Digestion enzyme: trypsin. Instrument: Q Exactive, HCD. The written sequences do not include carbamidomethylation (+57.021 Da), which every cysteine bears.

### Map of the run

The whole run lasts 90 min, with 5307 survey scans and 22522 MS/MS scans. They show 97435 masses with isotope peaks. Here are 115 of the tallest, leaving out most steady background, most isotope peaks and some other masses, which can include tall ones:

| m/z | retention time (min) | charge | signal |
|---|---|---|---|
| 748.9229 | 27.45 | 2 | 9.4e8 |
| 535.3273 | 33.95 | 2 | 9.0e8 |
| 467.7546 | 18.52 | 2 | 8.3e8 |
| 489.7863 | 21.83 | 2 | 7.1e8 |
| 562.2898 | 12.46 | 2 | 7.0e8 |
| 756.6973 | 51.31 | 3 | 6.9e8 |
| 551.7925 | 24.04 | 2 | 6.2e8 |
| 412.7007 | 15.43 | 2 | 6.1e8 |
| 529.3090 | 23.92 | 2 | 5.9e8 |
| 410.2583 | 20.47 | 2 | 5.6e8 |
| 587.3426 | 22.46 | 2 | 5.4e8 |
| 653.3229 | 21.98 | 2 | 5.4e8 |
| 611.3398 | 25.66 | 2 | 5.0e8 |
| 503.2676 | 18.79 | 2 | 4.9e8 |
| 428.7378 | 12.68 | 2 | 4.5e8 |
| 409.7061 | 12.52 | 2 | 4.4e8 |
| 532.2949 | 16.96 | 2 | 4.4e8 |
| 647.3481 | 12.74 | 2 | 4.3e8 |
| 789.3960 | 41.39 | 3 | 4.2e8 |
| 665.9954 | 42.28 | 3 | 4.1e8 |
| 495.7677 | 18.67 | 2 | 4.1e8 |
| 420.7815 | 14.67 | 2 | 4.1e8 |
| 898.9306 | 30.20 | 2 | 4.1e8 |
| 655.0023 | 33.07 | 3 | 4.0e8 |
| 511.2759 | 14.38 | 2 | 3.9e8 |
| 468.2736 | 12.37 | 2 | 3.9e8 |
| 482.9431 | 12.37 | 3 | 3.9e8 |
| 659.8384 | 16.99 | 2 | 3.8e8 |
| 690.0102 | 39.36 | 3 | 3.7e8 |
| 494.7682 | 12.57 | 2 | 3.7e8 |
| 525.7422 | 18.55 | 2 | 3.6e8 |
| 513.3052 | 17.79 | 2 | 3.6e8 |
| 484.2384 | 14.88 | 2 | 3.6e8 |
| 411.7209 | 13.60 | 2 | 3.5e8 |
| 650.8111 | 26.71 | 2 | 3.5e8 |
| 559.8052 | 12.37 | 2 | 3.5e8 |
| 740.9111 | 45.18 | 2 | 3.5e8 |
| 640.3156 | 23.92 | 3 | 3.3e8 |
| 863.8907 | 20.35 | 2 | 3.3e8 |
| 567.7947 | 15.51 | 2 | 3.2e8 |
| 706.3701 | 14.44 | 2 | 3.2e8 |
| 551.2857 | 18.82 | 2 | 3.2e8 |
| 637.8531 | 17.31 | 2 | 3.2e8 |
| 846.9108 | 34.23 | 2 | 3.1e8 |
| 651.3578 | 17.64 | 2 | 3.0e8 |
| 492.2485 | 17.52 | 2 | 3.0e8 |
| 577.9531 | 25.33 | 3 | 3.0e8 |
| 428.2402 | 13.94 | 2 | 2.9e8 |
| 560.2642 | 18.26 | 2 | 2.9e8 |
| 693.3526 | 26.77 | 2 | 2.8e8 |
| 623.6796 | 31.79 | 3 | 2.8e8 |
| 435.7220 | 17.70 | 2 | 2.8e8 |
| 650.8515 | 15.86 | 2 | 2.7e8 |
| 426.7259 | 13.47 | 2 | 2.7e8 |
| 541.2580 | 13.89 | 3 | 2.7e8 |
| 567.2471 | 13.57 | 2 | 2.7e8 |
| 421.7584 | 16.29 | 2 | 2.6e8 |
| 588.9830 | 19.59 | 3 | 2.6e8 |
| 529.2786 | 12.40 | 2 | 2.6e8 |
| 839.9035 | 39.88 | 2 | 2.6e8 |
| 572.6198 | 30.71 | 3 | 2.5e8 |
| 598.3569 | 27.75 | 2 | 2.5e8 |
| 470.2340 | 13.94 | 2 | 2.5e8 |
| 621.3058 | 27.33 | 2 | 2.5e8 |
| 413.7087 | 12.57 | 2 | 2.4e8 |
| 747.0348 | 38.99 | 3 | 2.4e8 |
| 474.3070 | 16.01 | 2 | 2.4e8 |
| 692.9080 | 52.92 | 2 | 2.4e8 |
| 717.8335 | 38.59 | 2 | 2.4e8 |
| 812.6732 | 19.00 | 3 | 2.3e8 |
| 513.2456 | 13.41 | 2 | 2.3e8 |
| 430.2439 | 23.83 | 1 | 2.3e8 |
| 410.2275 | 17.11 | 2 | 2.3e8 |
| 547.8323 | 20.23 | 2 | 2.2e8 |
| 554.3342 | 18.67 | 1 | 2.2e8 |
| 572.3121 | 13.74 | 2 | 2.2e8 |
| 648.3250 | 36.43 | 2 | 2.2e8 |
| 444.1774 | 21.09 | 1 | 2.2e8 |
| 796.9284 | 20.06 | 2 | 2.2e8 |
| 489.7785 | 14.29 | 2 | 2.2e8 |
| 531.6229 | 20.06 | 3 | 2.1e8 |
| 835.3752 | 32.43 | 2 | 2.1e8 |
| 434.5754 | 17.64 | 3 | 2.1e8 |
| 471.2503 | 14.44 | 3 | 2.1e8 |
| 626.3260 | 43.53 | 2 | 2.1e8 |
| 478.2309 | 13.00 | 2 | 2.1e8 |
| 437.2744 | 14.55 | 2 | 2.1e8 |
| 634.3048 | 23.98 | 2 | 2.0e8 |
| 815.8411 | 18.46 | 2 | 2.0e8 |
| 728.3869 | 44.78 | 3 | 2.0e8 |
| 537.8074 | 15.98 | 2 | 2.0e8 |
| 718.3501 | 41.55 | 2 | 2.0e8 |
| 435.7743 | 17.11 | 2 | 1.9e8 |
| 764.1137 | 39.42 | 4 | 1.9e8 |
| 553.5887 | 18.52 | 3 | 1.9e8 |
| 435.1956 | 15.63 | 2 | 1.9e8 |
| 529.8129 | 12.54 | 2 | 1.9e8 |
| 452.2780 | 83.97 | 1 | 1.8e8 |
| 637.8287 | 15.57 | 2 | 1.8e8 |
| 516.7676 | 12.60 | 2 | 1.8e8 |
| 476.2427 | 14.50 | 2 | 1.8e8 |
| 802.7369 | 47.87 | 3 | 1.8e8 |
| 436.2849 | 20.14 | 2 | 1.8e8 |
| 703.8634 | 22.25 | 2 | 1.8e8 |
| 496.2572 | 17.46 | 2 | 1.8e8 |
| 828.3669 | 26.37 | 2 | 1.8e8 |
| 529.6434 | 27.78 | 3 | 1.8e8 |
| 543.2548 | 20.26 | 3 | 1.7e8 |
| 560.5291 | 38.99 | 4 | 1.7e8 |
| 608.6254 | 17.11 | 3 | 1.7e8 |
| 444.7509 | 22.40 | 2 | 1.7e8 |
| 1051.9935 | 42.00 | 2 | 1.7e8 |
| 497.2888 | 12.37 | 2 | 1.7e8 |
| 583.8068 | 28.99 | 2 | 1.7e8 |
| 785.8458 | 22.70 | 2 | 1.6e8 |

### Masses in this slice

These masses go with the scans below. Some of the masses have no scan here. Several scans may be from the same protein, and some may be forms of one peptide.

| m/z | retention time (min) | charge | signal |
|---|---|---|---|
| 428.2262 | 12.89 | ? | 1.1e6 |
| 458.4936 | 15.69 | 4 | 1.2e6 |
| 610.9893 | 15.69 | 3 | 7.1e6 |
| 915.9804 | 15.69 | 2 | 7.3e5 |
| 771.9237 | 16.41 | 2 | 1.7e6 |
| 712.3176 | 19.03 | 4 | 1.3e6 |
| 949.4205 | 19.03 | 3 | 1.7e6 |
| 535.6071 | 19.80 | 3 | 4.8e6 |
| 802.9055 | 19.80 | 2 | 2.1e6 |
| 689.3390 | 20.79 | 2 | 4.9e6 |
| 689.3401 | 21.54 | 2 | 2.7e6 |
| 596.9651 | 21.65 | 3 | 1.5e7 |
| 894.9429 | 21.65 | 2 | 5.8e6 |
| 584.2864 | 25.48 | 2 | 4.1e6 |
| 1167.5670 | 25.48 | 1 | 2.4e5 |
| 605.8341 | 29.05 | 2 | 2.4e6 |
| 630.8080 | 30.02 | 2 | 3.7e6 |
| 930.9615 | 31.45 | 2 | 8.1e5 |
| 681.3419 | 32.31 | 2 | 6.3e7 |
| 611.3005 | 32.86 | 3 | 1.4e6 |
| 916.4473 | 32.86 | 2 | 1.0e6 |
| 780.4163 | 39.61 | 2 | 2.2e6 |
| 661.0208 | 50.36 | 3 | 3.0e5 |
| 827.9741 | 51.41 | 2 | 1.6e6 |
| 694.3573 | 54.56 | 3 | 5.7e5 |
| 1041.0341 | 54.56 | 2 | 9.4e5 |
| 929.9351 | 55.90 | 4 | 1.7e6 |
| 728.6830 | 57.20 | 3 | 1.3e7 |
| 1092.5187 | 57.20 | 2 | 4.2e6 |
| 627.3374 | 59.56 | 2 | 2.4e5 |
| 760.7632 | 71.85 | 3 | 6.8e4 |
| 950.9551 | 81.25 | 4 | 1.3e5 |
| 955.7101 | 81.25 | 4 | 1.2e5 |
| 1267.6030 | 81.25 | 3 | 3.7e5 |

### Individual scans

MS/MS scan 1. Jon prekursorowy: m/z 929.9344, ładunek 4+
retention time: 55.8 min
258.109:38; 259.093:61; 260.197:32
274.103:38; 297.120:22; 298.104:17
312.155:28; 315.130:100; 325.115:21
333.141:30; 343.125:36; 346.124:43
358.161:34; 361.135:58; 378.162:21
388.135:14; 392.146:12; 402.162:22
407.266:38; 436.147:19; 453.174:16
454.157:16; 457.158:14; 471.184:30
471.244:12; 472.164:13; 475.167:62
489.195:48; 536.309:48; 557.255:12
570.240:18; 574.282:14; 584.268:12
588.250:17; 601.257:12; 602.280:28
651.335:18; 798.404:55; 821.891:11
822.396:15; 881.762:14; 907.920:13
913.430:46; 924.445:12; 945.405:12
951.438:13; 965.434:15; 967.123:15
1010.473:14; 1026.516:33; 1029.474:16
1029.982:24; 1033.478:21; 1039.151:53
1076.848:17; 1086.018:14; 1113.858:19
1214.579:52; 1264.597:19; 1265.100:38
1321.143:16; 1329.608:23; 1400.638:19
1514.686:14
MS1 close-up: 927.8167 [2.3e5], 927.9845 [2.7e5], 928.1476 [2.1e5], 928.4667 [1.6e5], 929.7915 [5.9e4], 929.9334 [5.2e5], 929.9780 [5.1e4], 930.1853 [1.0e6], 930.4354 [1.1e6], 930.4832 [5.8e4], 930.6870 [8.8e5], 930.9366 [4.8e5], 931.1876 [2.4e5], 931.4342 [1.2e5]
Peak labels:
mz,ion
258.109,int. EQ
259.093,int. EE
260.197,y2
274.103,int. SGE
297.120,int. GEQ-H2O
315.130,int. GEQ
333.141,a4
343.125,b4-H2O
346.124,int. SEE
358.161,int. EID
361.135,b4
388.135,int. EEE
392.146,int. FDE
402.162,int. SGEQ
407.266,y3
471.184,b5-H2O
471.244,int. IDEL
472.164,b5-NH3
475.167,int. SEEE
489.195,b5
536.309,y4
574.282,a6
584.268,b6-H2O
602.280,b6
651.335,y5
798.404,y6
821.891,y14^2
822.396,y14^2 isotope
907.920,y16^2
913.430,y7
965.434,y17^2
967.123,y25^3
1026.516,y8
1029.474,y18^2
1029.982,y18^2 isotope
1039.151,y27^3
1076.848,y28^3
1086.018,y19^2
1214.579,y10
1264.597,y22^2
1265.100,y22^2 isotope
1321.143,y23^2
1329.608,y11
1400.638,y12
1514.686,y13
Candidate peptides:
* SSGEQISEEEIDELLKDGDKNADGMLDFDEFLK: near certain

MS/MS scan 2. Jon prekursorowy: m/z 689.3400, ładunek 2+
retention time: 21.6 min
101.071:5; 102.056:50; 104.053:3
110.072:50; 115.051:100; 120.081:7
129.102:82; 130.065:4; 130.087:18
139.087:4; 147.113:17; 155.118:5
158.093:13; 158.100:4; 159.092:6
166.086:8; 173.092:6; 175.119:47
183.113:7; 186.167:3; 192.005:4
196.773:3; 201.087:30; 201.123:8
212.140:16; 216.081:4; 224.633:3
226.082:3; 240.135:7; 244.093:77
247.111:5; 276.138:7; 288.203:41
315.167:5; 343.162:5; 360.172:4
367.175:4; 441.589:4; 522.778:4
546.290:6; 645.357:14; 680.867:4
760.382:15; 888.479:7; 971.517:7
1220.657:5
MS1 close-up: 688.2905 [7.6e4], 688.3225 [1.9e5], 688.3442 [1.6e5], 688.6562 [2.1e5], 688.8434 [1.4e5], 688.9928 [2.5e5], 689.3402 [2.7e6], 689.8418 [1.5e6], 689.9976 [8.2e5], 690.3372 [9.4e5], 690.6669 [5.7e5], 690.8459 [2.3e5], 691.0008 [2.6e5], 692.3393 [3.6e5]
Peak labels:
mz,ion
102.056,imm. E
104.053,imm. M
115.051,b1
158.093,y1-NH3
175.119,y1
226.082,b2-H2O
244.093,b2
247.111,int. VM(+15.99)
276.138,int. M(+15.99)K
288.203,y2
315.167,a3
343.162,b3
546.290,y4
645.357,y5
760.382,y6
888.479,y7
971.517,y8-CH4SO
Candidate peptides:
* (+43.01)-AEVM(+15.99)KDVEELR: very likely

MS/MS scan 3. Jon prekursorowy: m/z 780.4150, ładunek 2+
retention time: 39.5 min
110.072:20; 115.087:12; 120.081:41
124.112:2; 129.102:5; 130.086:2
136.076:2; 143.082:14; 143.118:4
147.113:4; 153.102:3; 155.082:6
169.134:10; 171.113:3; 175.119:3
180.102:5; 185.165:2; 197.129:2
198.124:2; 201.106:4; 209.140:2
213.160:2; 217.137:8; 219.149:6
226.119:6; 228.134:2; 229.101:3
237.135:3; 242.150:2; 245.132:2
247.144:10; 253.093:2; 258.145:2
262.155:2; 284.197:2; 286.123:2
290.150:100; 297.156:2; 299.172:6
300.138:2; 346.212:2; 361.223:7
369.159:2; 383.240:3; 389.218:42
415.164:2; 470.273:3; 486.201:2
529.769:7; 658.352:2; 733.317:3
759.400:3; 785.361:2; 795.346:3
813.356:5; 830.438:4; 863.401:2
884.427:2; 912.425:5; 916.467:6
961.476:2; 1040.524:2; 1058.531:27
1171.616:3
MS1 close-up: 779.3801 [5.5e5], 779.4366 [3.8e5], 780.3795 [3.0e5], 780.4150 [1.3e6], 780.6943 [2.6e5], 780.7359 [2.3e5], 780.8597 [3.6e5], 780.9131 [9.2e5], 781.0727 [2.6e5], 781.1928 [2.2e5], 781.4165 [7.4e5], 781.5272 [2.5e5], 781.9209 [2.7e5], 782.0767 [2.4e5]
Peak labels:
mz,ion
110.072,imm. H
115.087,a1
120.081,imm. F
129.102,y1-H2O
130.086,y1-NH3
143.082,b1
147.113,y1
185.165,int. VI-CO
201.106,int. PM-CO
209.140,int. HV-CO
213.160,int. VI
219.149,int. FV-CO
229.101,int. PM
237.135,int. HV
247.144,int. FV
262.155,a2
290.150,b2
300.138,int. PMA
361.223,a3
383.240,y3
389.218,b3
470.273,y4
529.769,y10^2
658.352,y6
759.400,y7
830.438,y8
961.476,y9
1040.524,y10-H2O
1058.531,y10
1171.616,y11
Candidate peptides:
* (+43.01)-VFVIPMATSTSHVK: very likely

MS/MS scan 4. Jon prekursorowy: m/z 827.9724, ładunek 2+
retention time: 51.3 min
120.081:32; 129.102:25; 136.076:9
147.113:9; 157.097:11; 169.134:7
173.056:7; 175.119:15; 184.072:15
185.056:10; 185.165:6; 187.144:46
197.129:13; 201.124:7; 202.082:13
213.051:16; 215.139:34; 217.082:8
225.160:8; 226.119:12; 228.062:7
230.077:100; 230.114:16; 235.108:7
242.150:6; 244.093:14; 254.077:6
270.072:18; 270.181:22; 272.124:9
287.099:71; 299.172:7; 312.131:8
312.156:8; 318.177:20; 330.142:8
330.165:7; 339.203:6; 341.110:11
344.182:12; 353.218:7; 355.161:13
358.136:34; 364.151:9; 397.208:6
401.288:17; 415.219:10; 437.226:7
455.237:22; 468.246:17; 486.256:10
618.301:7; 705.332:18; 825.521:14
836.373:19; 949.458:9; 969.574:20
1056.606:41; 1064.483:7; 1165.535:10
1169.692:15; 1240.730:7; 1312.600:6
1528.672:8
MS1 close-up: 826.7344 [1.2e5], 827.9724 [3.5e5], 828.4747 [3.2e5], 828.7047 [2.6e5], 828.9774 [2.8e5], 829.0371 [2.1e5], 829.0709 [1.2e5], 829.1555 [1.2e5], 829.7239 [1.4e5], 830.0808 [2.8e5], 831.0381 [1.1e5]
Peak labels:
mz,ion
175.119,y1
187.144,a2
197.129,b2-H2O
215.139,b2
272.124,int. EAA
344.182,b3
397.208,b4-H2O
401.288,y3
415.219,b4
468.246,b5-H2O
486.256,b5
825.521,y7
969.574,y9
1056.606,y10
1169.692,y11
1240.730,y12
Candidate peptides:
* TIEAAISGSPLVDLLR: near certain

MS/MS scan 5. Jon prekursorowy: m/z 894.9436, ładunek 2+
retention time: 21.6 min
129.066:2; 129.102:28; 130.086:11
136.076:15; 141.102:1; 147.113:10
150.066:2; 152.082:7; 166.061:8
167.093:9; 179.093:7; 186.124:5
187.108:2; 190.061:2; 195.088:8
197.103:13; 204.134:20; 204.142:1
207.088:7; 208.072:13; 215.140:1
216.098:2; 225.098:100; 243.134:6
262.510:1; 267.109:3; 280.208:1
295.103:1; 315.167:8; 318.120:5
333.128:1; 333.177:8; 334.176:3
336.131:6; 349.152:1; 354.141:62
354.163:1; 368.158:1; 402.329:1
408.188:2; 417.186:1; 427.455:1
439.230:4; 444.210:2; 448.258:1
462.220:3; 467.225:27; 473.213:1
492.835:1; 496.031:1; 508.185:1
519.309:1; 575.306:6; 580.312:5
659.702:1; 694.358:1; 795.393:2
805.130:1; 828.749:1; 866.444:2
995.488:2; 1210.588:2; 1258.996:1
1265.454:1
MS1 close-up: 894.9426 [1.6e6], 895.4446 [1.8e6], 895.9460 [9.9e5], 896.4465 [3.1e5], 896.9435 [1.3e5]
Peak labels:
mz,ion
129.102,y1-H2O
130.086,y1-NH3
136.076,imm. Y
147.113,y1
186.124,y2-H2O
187.108,y2-NH3
197.103,a2
204.134,y2
207.088,b2-H2O
215.140,int. EL-CO
216.098,int. SQ
225.098,b2
243.134,int. EL
267.109,int. HE
315.167,y3-H2O
333.177,y3
334.176,int. GYL
336.131,b3-H2O
349.152,int. QGY
354.141,b3
439.230,a4
444.210,y4-H2O
462.220,y4
467.225,b4
575.306,y5
580.312,b5
795.393,b7
866.444,b8
Candidate peptides:
* SHELISQAQGYLEEGK: near certain

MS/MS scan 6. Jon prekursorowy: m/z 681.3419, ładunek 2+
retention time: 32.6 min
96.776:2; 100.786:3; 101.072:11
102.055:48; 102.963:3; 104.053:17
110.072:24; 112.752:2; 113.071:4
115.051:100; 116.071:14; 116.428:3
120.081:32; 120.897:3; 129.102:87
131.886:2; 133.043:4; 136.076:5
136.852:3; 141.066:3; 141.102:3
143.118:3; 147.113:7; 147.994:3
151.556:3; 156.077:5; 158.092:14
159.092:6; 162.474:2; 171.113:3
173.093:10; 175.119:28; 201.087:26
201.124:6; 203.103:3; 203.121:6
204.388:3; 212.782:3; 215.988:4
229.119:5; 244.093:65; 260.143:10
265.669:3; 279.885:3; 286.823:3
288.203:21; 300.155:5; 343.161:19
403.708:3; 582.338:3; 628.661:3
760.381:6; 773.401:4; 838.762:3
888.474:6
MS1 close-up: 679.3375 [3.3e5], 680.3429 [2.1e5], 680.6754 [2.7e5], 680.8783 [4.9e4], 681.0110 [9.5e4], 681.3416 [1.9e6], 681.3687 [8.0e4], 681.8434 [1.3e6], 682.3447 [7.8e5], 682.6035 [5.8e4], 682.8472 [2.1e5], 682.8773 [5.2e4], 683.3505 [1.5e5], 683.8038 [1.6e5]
Against scan 2, this peptide measures about 16.00 Da lighter. Recurring here: that scan's b1, b2, b3, y1, y2, y6 and y7.
Peak labels:
mz,ion
102.055,imm. E
104.053,imm. M
115.051,b1
158.092,y1-NH3
175.119,y1
201.124,int. EV-CO
229.119,int. EV
244.093,b2
260.143,int. MK
288.203,y2
343.161,b3
760.381,y6
888.474,y7
Candidate peptides:
* (+43.01)-AEVMKDVEELR: likely

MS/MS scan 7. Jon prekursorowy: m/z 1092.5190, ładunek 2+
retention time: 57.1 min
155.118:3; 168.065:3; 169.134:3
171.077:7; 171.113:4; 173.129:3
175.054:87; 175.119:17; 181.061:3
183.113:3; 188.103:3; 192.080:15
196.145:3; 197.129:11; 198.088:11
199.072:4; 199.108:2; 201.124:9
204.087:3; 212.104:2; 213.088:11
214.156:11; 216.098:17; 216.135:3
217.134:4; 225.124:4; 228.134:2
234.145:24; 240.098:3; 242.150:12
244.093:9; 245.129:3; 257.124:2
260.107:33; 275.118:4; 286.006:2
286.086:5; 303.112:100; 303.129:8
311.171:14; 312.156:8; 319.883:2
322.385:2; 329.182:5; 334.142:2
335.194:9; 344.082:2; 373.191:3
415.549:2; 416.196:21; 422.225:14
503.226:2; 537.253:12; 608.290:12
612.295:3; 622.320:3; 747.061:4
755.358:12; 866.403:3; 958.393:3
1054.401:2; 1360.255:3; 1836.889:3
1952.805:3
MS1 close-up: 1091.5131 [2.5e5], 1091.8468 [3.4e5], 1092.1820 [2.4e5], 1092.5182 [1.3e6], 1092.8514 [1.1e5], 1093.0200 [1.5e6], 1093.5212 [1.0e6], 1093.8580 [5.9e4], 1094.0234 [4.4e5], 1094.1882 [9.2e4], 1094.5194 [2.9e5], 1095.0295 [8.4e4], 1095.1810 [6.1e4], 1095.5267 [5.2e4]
Peak labels:
mz,ion
173.129,int. LS-CO
175.054,b1
183.113,int. LS-H2O
188.103,int. SQ-CO
198.088,int. SQ-H2O
201.124,int. LS
214.156,int. QL-CO
216.098,int. SQ
216.135,y2-H2O
228.134,int. NL
234.145,y2
242.150,int. QL
257.124,int. QQ
275.118,a2
286.086,b2-NH3
303.112,b2
303.129,int. SQS
311.171,int. QLS-H2O
329.182,int. QLS
334.142,int. FAD
335.194,y3
416.196,b3
422.225,y4
503.226,b4
537.253,y5
608.290,y6
755.358,y7
Candidate peptides:
* (+43.01)-MQLSQSLDNLQQFADSTSK: very likely

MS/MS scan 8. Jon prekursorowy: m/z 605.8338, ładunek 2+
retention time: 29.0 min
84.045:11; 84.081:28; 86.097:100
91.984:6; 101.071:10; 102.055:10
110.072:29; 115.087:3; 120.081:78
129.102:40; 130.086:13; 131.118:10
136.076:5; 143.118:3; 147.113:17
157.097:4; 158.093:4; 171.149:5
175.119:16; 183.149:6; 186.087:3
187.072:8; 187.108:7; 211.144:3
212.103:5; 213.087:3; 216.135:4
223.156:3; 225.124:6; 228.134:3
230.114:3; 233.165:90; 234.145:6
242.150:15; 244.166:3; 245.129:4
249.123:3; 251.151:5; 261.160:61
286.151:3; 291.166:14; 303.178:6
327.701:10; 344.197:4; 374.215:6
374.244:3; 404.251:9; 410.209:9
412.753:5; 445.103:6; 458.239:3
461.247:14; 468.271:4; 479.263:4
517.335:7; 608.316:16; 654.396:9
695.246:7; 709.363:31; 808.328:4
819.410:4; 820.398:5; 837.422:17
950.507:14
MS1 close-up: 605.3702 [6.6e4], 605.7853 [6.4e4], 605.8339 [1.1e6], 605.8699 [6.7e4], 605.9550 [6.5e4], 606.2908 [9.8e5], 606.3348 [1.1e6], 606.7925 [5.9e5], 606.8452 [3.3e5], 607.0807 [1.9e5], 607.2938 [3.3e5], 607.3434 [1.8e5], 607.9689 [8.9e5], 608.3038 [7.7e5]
Peak labels:
mz,ion
84.045,imm. Q-NH3
86.097,imm. L/I
101.071,imm. Q
120.081,imm. F
158.093,y1-NH3
175.119,y1
212.103,int. QT-H2O
230.114,int. QT
233.165,a2
242.150,int. LQ
249.123,int. TF
261.160,b2
286.151,y3-NH3
303.178,y3
374.215,y4
374.244,b3
410.209,y8-H2O^2
461.247,y5
608.316,y6
709.363,y7
819.410,y8-H2O
820.398,y8-NH3
837.422,y8
950.507,y9
Candidate peptides:
* LFLQTFSAGAR: near certain

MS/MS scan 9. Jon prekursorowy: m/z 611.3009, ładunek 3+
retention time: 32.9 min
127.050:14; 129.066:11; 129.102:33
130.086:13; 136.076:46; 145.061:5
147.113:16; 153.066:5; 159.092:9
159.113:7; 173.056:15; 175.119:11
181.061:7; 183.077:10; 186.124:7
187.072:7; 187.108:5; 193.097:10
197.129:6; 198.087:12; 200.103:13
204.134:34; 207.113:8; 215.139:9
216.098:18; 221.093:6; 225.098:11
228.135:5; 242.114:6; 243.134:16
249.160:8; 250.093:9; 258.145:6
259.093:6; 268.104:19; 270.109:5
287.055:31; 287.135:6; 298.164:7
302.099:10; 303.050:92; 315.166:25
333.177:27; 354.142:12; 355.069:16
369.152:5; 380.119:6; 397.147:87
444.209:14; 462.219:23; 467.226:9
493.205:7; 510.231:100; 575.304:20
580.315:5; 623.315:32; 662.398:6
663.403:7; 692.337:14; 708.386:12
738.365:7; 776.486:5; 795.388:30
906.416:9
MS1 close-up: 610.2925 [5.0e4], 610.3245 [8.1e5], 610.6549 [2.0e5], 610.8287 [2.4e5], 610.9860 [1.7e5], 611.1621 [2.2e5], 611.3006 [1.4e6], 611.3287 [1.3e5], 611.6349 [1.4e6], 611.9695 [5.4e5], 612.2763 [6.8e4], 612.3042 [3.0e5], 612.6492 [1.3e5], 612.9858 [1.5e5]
Compared with scan 5, this peptide measures about 43.01 Da heavier. The peaks in common include that scan's y1, y2, y3, y4 and y5. Moved by the same mass: scan 5's b2 to 268.104, b3 to 397.147, b4 to 510.231, b5 to 623.315.
Peak labels:
mz,ion
129.102,y1-H2O
130.086,y1-NH3
136.076,imm. Y
147.113,y1
186.124,y2-H2O
187.072,int. EG
187.108,y2-NH3
193.097,int. GY-CO
198.087,int. SQ-H2O
200.103,int. QA
204.134,y2
215.139,int. EL-CO
216.098,int. SQ
221.093,int. GY
243.134,int. EL
250.093,b2-H2O
259.093,int. EE
268.104,b2
287.135,int. SQA
315.166,y3-H2O
333.177,y3
369.152,a3
397.147,b3
444.209,y4-H2O
462.219,y4
510.231,b4
575.304,y5
623.315,b5
692.337,b6-H2O
738.365,y6
795.388,y7
906.416,y8-NH3
Candidate peptides:
* (+43.01)-SHELISQAQGYLEEGK: very likely

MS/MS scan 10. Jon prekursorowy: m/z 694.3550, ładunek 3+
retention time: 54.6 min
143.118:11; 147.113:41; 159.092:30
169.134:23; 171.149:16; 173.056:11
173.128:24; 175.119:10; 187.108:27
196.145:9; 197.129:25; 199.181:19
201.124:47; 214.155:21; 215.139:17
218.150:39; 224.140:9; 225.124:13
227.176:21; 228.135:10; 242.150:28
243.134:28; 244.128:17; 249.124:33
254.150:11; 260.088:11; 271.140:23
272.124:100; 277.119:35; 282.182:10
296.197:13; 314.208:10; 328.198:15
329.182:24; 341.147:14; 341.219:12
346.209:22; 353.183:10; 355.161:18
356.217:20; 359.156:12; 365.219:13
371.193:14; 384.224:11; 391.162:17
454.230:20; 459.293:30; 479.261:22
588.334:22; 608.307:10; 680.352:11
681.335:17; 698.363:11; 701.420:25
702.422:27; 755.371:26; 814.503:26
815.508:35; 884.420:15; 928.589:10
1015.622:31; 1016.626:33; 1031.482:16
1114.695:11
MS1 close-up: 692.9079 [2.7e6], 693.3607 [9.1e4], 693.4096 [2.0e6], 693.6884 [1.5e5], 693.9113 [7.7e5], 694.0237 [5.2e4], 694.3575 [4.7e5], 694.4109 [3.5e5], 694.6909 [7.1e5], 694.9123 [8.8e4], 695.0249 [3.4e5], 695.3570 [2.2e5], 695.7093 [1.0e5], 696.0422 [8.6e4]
Peak labels:
mz,ion
147.113,y1
159.092,imm. W
201.124,y2-NH3
214.155,a2
218.150,y2
224.140,b2-H2O
225.124,b2-NH3
242.150,b2
254.150,int. GPV
341.219,b3
365.219,y3
391.162,int. FEN
479.261,y4
608.307,y5
680.352,b6-H2O
681.335,b6-NH3
698.363,b6
755.371,y6
884.420,y7
1031.482,y8
Candidate peptides:
* QIVWNGPVGVFEFENFAK: near certain
Likely co-fragmented peptide: GDVVSILLELQAK (2+), giving b2 173.056, b3 272.124, y3 346.209, b4 371.193, y4 459.293, y5 588.334, y6 701.420, y7 814.503

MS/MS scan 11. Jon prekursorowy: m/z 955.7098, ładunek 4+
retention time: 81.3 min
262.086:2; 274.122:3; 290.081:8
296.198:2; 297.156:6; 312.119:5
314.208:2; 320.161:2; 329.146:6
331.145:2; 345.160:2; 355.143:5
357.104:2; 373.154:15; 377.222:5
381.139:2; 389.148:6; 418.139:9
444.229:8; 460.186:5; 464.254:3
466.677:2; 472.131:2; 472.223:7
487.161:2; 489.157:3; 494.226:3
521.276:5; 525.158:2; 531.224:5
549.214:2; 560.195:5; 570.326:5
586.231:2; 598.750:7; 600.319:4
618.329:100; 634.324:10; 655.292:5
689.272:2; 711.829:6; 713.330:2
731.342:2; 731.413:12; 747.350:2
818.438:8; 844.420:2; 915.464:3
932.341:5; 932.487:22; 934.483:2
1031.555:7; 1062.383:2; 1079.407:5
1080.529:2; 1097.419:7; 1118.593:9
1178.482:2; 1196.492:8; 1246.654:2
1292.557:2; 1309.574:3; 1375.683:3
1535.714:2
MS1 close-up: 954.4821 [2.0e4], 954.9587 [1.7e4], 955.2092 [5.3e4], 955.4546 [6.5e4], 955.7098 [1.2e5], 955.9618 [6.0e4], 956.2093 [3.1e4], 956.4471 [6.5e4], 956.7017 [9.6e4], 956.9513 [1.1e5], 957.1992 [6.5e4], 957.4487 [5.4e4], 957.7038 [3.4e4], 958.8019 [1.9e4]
Peak labels:
mz,ion
262.086,int. CE-CO
274.122,int. LC
290.081,int. CE
296.198,int. SLL-H2O
314.208,int. SLL
320.161,int. TAF
329.146,int. QEA
357.104,b4-NH3
373.154,int. PGSM
377.222,y3
418.139,int. CEQ
464.254,y4
472.131,b5-NH3
472.223,int. PGSMV
489.157,b5
521.276,y5
531.224,int. LCEQ
560.195,b6
600.319,y6-H2O
618.329,y6
731.413,y7
818.438,y8
915.464,y9-NH3
932.341,b10-H2O
932.487,y9
1031.555,y10
1079.407,b11-H2O
1097.419,b11
1118.593,y11
1178.482,b12-H2O
1196.492,b12
1246.654,y12
1292.557,b13-NH3
1309.574,b13
1375.683,y13
1535.714,y14
Candidate peptides:
* GSDNDASMTAFVLIAM(+15.99)QEASLLCEQSVNSLPGSMVK as its M+3 isotope: very likely

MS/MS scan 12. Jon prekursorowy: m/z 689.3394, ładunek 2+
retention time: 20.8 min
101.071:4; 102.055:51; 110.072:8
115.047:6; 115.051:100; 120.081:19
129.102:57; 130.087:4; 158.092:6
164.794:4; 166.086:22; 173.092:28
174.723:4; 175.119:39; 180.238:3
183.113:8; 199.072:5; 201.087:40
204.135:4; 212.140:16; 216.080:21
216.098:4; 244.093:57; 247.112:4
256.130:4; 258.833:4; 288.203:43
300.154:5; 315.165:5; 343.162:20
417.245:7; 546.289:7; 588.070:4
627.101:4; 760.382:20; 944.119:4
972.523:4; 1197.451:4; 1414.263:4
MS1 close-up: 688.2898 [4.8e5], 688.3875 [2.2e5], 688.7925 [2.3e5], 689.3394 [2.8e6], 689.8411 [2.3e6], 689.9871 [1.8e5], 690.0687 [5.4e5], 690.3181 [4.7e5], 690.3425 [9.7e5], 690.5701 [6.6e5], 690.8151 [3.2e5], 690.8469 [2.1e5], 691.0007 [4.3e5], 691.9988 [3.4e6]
Same precursor as scan 2. Shared peaks include scan 2's b1, b2, b3, y1, y2, y4 and y6.
Peak labels:
mz,ion
102.055,imm. E
115.051,b1
158.092,y1-NH3
175.119,y1
216.098,a2
244.093,b2
247.112,int. VM(+15.99)
288.203,y2
315.165,a3
343.162,b3
417.245,y3
546.289,y4
760.382,y6
Candidate peptides:
* (+43.01)-AEVM(+15.99)KDVEELR: very likely

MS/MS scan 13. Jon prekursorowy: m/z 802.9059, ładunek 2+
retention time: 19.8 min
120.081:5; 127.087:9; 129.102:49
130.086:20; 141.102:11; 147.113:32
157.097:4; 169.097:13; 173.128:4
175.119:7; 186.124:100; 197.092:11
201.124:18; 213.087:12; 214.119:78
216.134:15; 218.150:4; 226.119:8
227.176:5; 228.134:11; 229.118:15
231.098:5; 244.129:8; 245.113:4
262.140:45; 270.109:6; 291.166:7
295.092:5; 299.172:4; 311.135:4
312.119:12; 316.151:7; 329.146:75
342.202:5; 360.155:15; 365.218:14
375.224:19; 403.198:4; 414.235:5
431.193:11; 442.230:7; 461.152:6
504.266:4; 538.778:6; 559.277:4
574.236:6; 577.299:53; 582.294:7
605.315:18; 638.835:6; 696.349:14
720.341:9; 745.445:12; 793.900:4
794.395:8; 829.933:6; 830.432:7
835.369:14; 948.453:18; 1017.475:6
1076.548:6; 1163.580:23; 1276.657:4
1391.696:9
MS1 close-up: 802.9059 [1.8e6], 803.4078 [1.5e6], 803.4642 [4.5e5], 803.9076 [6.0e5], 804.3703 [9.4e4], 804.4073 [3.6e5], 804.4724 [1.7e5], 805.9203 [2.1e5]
Peak labels:
mz,ion
129.102,y1-H2O
130.086,y1-NH3
147.113,y1
173.128,int. IS-CO
186.124,a2
197.092,b2-NH3
201.124,int. IS
213.087,int. TE-H2O
214.119,b2
216.134,int. SK
229.118,int. DI
231.098,int. TE
244.129,y2-H2O
245.113,y2-NH3
262.140,y2
311.135,b3-H2O
312.119,b3-NH3
316.151,int. DIS
329.146,b3
375.224,y3
414.235,a4
442.230,b4
461.152,int. DDTE
504.266,y4
538.778,y9^2
582.294,y10^2
605.315,y5
638.835,y11^2
696.349,y12^2
720.341,y6
793.900,precursor-H2O^2
794.395,precursor-NH3^2
835.369,y7
948.453,y8
1076.548,y9
1163.580,y10
1276.657,y11
1391.696,y12
Candidate peptides:
* NVDISKLDDTEIDK: near certain

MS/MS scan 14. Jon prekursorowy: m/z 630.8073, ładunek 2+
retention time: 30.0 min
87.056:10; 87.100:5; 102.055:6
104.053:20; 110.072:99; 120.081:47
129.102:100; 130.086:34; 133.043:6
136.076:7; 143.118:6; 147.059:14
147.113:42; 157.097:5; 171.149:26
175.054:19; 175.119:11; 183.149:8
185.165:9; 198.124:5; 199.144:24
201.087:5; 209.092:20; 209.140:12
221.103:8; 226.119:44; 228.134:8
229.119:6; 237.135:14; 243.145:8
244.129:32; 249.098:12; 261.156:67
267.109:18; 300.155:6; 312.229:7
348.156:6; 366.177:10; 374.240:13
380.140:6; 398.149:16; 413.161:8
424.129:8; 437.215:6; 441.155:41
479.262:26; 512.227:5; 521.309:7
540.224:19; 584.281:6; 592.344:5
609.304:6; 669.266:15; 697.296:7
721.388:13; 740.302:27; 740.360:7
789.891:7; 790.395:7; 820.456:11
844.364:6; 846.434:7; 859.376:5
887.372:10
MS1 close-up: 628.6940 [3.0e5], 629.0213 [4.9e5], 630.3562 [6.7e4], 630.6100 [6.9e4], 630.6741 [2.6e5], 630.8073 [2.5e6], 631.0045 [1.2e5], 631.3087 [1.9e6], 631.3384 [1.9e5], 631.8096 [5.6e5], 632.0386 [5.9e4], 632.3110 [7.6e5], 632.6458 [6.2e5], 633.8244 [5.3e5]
Peak labels:
mz,ion
87.056,imm. N
102.055,imm. E
104.053,imm. M
110.072,imm. H
120.081,imm. F
129.102,y1-H2O
130.086,y1-NH3
147.059,a1
147.113,y1
175.054,b1
201.087,int. EA
209.140,int. HV-CO
228.134,int. IN
229.119,int. VE
237.135,int. HV
243.145,y2-H2O
244.129,y2-NH3
249.098,int. EH-H2O
261.156,y2
267.109,int. EH
300.155,int. VEA
348.156,int. EAF
366.177,int. EHV
374.240,y3
413.161,a3
437.215,int. HVEA
441.155,b3
479.262,y8^2
512.227,a4
521.309,y4
540.224,b4
592.344,y5
669.266,b5
721.388,y6
740.302,b6
820.456,y7
859.376,a7
887.372,b7
Candidate peptides:
* (+43.01)-MEHVEAFINK: very likely

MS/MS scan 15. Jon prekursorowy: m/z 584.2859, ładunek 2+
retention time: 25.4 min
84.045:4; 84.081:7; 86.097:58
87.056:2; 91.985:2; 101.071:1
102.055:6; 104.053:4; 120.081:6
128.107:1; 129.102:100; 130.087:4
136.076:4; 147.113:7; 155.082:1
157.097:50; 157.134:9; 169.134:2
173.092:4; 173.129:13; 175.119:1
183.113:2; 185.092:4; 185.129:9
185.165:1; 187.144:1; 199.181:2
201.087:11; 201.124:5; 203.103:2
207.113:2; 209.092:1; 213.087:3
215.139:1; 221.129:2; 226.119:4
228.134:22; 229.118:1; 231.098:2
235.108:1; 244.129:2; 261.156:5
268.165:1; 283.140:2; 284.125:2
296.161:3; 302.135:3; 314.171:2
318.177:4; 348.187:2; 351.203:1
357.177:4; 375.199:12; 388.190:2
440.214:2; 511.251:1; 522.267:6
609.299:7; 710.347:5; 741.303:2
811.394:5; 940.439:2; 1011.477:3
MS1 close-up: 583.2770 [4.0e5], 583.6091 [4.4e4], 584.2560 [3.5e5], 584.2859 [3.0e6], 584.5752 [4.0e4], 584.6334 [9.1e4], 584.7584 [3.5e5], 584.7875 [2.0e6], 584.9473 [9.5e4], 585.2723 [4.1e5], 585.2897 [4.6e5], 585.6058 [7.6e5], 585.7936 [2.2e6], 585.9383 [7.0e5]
Peak labels:
mz,ion
84.045,imm. E-H2O
84.081,imm. K-NH3
86.097,imm. L/I
87.056,imm. N
102.055,imm. E
129.102,y1-H2O
130.087,y1-NH3
136.076,imm. Y
147.113,y1
228.134,b2
357.177,b3
440.214,b4-H2O
710.347,y5
811.394,y6
940.439,y7
Candidate peptides:
* LNETEDRYK: near certain

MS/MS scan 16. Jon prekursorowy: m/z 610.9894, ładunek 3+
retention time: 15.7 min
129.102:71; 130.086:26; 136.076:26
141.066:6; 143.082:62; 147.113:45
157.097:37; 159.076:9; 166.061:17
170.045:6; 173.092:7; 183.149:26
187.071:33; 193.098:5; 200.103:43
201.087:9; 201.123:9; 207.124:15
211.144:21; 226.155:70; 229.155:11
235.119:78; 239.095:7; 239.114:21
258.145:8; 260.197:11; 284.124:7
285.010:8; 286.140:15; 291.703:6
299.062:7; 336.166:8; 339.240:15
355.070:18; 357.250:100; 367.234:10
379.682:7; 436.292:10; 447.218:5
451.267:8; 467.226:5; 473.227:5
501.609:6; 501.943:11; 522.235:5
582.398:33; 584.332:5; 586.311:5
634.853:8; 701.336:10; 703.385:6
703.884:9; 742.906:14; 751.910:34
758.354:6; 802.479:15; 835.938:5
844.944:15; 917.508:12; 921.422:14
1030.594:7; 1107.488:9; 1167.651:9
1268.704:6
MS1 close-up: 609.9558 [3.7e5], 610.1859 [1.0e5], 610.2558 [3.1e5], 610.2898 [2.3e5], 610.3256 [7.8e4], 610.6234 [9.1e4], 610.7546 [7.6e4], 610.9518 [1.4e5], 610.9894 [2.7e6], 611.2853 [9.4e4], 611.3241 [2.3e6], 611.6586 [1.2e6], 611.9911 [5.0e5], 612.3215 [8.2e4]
Peak labels:
mz,ion
129.102,y1-H2O
130.086,y1-NH3
136.076,imm. Y
143.082,b1
147.113,y1
159.076,int. GE-CO
183.149,int. PL-CO
187.071,int. GE
200.103,b2
207.124,int. PH-CO
211.144,int. PL
226.155,int. PK
235.119,int. PH
239.114,int. HT
260.197,y2
284.124,int. GEP
286.140,int. LDG
291.703,y5^2
336.166,int. PHT
339.240,y3-H2O
357.250,y3
436.292,int. PKPL
467.226,int. THLD
473.227,int. PHTH
501.609,y13^3
582.398,y5
584.332,y10^2
586.311,int. PHTHL
634.853,y11^2
701.336,int. PHTHLD
703.385,y12^2
703.884,y12^2 isotope
742.906,y13-H2O^2
751.910,y13^2
802.479,y7
835.938,y15-H2O^2
844.944,y15^2
917.508,y8
1030.594,y9
1167.651,y10
1268.704,y11
Candidate peptides:
* (+43.01)-VGEPHTHLDGYPKPLK: very likely

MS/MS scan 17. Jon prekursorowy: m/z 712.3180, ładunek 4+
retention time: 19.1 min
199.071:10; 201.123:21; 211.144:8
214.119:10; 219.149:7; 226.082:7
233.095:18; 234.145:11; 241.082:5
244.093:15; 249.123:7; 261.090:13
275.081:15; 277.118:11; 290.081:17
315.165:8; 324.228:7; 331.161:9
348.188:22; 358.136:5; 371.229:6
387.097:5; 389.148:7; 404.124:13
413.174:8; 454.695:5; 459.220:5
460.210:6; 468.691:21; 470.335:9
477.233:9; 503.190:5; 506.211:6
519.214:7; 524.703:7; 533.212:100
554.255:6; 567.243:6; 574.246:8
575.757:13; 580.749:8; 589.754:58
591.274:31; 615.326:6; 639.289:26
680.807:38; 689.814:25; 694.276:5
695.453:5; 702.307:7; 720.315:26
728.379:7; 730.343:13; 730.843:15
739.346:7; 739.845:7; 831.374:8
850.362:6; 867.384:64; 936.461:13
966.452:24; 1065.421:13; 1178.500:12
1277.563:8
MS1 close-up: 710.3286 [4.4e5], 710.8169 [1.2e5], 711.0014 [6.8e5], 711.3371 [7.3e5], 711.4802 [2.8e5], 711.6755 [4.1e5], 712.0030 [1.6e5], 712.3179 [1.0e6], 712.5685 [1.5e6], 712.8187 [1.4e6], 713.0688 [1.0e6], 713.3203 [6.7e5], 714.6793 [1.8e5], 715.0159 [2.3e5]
Peak labels:
mz,ion
201.123,int. VT
214.119,int. VN
226.082,int. EN-H2O
234.145,y2
244.093,int. EN
249.123,int. FE-CO
275.081,int. NC
277.118,int. FE
290.081,int. CE
315.165,int. TVN
331.161,y3-NH3
348.188,y3
358.136,int. NEN
389.148,int. CEV
404.124,int. NCE
459.220,y4-H2O
460.210,b14^3
468.691,b10^2
477.233,y4
503.190,int. VNCE
506.211,b5
524.703,b11-NH3^2
533.212,b11^2
574.246,y5-NH3
580.749,b12-H2O^2
589.754,b12^2
591.274,y5
639.289,b13^2
680.807,b14-H2O^2
689.814,b14^2
694.276,b7
702.307,y6-H2O
720.315,y6
730.343,b15-H2O^2
730.843,b15-H2O^2 isotope
739.346,b15^2
739.845,b15^2 isotope
850.362,y7-NH3
867.384,y7
966.452,y8
1065.421,b11
1178.500,b12
1277.563,b13
Candidate peptides:
* GSHSHGMGGQEIVTVNCEVFENENSK: near certain

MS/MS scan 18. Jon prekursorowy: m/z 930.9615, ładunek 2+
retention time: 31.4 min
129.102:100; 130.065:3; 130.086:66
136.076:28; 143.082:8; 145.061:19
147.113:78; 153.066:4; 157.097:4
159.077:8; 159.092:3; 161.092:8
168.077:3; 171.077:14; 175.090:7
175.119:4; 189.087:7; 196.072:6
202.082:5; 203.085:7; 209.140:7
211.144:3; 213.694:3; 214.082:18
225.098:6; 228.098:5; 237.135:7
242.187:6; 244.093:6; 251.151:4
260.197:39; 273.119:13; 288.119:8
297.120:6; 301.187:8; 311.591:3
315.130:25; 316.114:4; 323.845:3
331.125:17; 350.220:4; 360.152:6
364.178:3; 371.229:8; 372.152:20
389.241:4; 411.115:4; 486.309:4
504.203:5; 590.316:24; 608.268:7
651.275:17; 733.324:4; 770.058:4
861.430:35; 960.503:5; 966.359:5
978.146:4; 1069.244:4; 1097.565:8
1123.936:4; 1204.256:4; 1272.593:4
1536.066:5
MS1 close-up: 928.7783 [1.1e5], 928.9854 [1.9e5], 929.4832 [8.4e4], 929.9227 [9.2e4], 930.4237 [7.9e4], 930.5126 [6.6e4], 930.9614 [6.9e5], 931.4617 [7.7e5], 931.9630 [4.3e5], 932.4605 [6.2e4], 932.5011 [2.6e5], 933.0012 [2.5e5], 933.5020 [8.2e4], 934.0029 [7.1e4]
Peak labels:
mz,ion
129.102,y1-H2O
130.086,y1-NH3
145.061,b1
147.113,y1
157.097,int. VG
159.077,int. TG
161.092,int. ST-CO
171.077,int. ST-H2O
189.087,int. ST
202.082,int. SN
209.140,int. HV-CO
214.082,b2-H2O
237.135,int. HV
242.187,y2-H2O
244.093,int. NE
251.151,int. LH
260.197,y2
273.119,int. TGN
315.130,b3-H2O
331.125,int. SNE
350.220,int. LHV
360.152,int. STGN
371.229,y3-H2O
372.152,b4-H2O
389.241,y3
504.203,b5
590.316,y5
651.275,b6
861.430,y8
960.503,y9
1097.565,y10
Candidate peptides:
* (+43.01)-TSTGNFLHVGVDSNELK: very likely

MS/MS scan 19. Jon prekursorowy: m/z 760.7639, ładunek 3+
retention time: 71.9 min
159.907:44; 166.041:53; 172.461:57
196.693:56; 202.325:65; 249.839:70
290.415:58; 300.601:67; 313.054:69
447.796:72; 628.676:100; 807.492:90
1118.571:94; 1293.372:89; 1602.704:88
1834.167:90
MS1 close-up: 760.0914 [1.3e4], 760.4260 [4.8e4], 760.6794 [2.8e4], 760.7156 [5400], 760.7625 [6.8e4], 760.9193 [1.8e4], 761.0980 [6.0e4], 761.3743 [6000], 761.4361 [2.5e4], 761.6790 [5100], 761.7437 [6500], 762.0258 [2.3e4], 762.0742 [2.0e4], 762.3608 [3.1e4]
Peak labels: -
Candidate peptides: unidentified

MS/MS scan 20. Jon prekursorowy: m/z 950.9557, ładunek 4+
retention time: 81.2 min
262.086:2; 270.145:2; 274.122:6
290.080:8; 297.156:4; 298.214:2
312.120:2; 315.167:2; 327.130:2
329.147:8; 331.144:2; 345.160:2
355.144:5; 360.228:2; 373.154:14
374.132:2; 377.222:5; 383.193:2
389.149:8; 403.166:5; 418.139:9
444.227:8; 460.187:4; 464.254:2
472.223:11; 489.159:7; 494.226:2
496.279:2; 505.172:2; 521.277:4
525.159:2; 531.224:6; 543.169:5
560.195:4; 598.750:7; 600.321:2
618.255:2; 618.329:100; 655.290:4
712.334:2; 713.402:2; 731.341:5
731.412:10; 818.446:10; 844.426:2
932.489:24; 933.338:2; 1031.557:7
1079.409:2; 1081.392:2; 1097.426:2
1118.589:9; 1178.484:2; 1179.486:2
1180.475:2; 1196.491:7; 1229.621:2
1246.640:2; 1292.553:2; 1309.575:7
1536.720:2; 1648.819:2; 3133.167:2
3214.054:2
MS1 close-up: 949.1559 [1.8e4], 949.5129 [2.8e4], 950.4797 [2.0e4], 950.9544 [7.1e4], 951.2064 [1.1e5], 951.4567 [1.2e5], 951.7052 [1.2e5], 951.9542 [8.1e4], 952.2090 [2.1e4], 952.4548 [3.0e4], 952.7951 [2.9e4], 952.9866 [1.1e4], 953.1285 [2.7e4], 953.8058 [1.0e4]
Peak labels:
mz,ion
262.086,int. CE-CO
274.122,int. LC
290.080,int. CE
297.156,int. QSV-H2O
298.214,int. LIA
315.167,int. QSV
329.147,int. QEA
331.144,int. AMQ
360.228,int. FVL
373.154,int. PGSM
374.132,b4
377.222,y3
389.149,int. MQE
403.166,int. LCE
418.139,int. CEQ
444.227,int. IAMQ
460.187,int. AMQE
464.254,y4
472.223,int. PGSMV
489.159,b5
505.172,int. CEQS
521.277,y5
531.224,int. LCEQ
543.169,b6-NH3
560.195,b6
600.321,y6-H2O
618.329,y6
713.402,y7-H2O
731.412,y7
818.446,y8
932.489,y9
1031.557,y10
1079.409,b11-H2O
1097.426,b11
1118.589,y11
1178.484,b12-H2O
1179.486,b12-H2O isotope
1196.491,b12
1229.621,y12-NH3
1246.640,y12
1292.553,b13-NH3
1309.575,b13
1648.819,y15
Candidate peptides:
* GSDNDASMTAFVLIAMQEASLLCEQSVNSLPGSMVK: very likely

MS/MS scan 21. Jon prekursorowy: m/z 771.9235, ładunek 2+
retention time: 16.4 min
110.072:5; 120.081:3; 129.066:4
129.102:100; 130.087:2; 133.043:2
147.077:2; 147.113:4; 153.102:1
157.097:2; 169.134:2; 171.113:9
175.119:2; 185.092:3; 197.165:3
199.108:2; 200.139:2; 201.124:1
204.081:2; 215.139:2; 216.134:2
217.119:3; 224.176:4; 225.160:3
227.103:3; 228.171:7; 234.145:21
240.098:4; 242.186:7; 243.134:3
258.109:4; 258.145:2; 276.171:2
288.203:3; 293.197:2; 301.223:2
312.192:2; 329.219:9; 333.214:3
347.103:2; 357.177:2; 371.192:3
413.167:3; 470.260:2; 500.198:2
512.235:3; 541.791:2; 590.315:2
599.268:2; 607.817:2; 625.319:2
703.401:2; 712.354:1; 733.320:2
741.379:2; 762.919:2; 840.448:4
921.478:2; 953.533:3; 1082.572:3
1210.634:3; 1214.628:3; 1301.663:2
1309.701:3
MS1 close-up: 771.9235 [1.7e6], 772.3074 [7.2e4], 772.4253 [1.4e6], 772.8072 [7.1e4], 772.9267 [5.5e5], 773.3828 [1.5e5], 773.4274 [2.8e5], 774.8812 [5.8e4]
Peak labels:
mz,ion
120.081,imm. F
129.102,y1-H2O
130.087,y1-NH3
147.113,y1
216.134,y2-H2O
217.119,y2-NH3
224.176,b2-H2O
225.160,b2-NH3
234.145,y2
242.186,b2
333.214,y3
Candidate peptides:
* KILDYMEGFLVSK: likely

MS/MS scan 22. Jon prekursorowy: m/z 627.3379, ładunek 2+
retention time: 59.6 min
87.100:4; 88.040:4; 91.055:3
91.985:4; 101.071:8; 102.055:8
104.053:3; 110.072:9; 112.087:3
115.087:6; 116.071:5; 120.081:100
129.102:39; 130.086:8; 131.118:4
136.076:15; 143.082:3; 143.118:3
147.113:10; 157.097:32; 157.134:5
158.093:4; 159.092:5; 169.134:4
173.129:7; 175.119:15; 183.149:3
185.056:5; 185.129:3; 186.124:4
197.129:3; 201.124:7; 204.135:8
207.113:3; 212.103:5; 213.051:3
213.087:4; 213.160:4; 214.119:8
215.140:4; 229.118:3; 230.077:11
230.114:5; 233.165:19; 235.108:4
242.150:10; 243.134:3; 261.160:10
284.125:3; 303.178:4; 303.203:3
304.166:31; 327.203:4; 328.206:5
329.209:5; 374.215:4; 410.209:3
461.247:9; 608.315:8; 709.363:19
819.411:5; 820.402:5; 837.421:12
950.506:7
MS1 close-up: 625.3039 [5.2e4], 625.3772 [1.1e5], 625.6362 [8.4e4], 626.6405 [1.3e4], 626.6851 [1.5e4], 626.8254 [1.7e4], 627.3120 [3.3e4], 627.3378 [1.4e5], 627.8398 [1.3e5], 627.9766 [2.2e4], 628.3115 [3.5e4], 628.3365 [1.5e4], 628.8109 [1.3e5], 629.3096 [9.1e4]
Against scan 8, this peptide measures about 43.01 Da heavier. Recurring here: scan 8's y1, y3, y4, y5, y6, y7, y8 and y9. Moved by the same mass: scan 8's b2 to 304.166.
Peak labels:
mz,ion
101.071,imm. Q
112.087,imm. R-NH3
120.081,imm. F
129.102,a1
157.097,b1
158.093,y1-NH3
175.119,y1
207.113,int. FS-CO
212.103,int. QT-H2O
230.114,int. QT
233.165,int. FL-CO
235.108,int. FS
242.150,int. LQ
261.160,int. FL
303.178,y3
304.166,b2
374.215,y4
410.209,y8-H2O^2
461.247,y5
608.315,y6
709.363,y7
819.411,y8-H2O
820.402,y8-NH3
837.421,y8
950.506,y9
Candidate peptides:
* (+43.01)-LFLQTFSAGAR: very likely

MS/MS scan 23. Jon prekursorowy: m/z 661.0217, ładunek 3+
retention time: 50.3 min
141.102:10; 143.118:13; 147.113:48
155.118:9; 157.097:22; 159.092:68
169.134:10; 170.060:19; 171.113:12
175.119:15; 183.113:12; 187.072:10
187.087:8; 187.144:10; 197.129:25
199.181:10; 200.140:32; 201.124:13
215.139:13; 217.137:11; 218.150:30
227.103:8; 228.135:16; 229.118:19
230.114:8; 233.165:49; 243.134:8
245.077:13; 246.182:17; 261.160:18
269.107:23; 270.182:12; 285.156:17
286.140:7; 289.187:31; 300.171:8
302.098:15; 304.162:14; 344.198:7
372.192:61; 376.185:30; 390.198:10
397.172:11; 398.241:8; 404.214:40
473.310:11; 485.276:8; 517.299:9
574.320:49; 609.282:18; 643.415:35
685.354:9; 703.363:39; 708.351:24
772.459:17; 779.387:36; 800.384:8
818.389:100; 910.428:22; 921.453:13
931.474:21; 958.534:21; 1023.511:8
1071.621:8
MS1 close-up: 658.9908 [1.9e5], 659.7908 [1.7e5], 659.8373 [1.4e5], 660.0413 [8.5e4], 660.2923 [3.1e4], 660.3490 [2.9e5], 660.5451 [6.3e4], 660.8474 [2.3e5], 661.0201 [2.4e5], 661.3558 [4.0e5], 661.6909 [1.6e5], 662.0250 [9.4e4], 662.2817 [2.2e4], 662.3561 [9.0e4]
Peak labels:
mz,ion
147.113,y1
159.092,imm. W
246.182,y2
269.107,b2
270.182,int. VVA
285.156,int. GLN
390.198,b8^2
398.241,int. GLNI
473.310,y4
609.282,b6
643.415,y6
708.351,b7
772.459,y7
779.387,b8
910.428,b9
958.534,y8
1023.511,b10
1071.621,y9
Candidate peptides:
* MHSGPVVAMIWEGLNIVK: near certain

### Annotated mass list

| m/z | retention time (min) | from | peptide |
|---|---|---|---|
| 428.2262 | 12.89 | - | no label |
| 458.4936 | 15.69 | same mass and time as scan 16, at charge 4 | (+43.01)-VGEPHTHLDGYPKPLK |
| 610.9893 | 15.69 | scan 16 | (+43.01)-VGEPHTHLDGYPKPLK |
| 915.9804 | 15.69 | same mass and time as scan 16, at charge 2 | (+43.01)-VGEPHTHLDGYPKPLK |
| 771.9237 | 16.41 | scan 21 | KILDYMEGFLVSK (uncertain) |
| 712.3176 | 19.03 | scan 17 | GSHSHGMGGQEIVTVNCEVFENENSK |
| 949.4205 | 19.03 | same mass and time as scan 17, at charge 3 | GSHSHGMGGQEIVTVNCEVFENENSK |
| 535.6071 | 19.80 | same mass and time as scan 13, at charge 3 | NVDISKLDDTEIDK |
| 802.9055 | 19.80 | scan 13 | NVDISKLDDTEIDK |
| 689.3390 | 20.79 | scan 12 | (+43.01)-AEVM(+15.99)KDVEELR |
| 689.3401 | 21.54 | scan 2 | (+43.01)-AEVM(+15.99)KDVEELR |
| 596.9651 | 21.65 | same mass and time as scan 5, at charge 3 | SHELISQAQGYLEEGK |
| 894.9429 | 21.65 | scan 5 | SHELISQAQGYLEEGK |
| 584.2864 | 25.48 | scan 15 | LNETEDRYK |
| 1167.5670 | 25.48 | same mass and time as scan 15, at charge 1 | LNETEDRYK |
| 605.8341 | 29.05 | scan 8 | LFLQTFSAGAR |
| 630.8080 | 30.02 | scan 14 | (+43.01)-MEHVEAFINK |
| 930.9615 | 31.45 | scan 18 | (+43.01)-TSTGNFLHVGVDSNELK |
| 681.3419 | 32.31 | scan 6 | (+43.01)-AEVMKDVEELR (uncertain) |
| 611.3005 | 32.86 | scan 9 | (+43.01)-SHELISQAQGYLEEGK |
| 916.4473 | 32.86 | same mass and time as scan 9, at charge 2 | (+43.01)-SHELISQAQGYLEEGK |
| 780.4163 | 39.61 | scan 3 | (+43.01)-VFVIPMATSTSHVK |
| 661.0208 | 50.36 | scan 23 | MHSGPVVAMIWEGLNIVK |
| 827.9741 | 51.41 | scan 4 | TIEAAISGSPLVDLLR |
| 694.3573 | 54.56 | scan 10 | QIVWNGPVGVFEFENFAK |
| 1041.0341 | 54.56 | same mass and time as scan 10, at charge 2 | QIVWNGPVGVFEFENFAK |
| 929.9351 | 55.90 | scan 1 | SSGEQISEEEIDELLKDGDKNADGMLDFDEFLK |
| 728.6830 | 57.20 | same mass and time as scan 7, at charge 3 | (+43.01)-MQLSQSLDNLQQFADSTSK |
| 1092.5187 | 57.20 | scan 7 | (+43.01)-MQLSQSLDNLQQFADSTSK |
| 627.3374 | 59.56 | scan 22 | (+43.01)-LFLQTFSAGAR |
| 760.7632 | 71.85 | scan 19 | no label |
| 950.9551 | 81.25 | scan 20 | GSDNDASMTAFVLIAMQEASLLCEQSVNSLPGSMVK |
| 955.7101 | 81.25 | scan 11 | GSDNDASMTAFVLIAM(+15.99)QEASLLCEQSVNSLPGSMVK as its M+3 isotope |
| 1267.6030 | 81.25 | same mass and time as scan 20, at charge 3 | GSDNDASMTAFVLIAMQEASLLCEQSVNSLPGSMVK |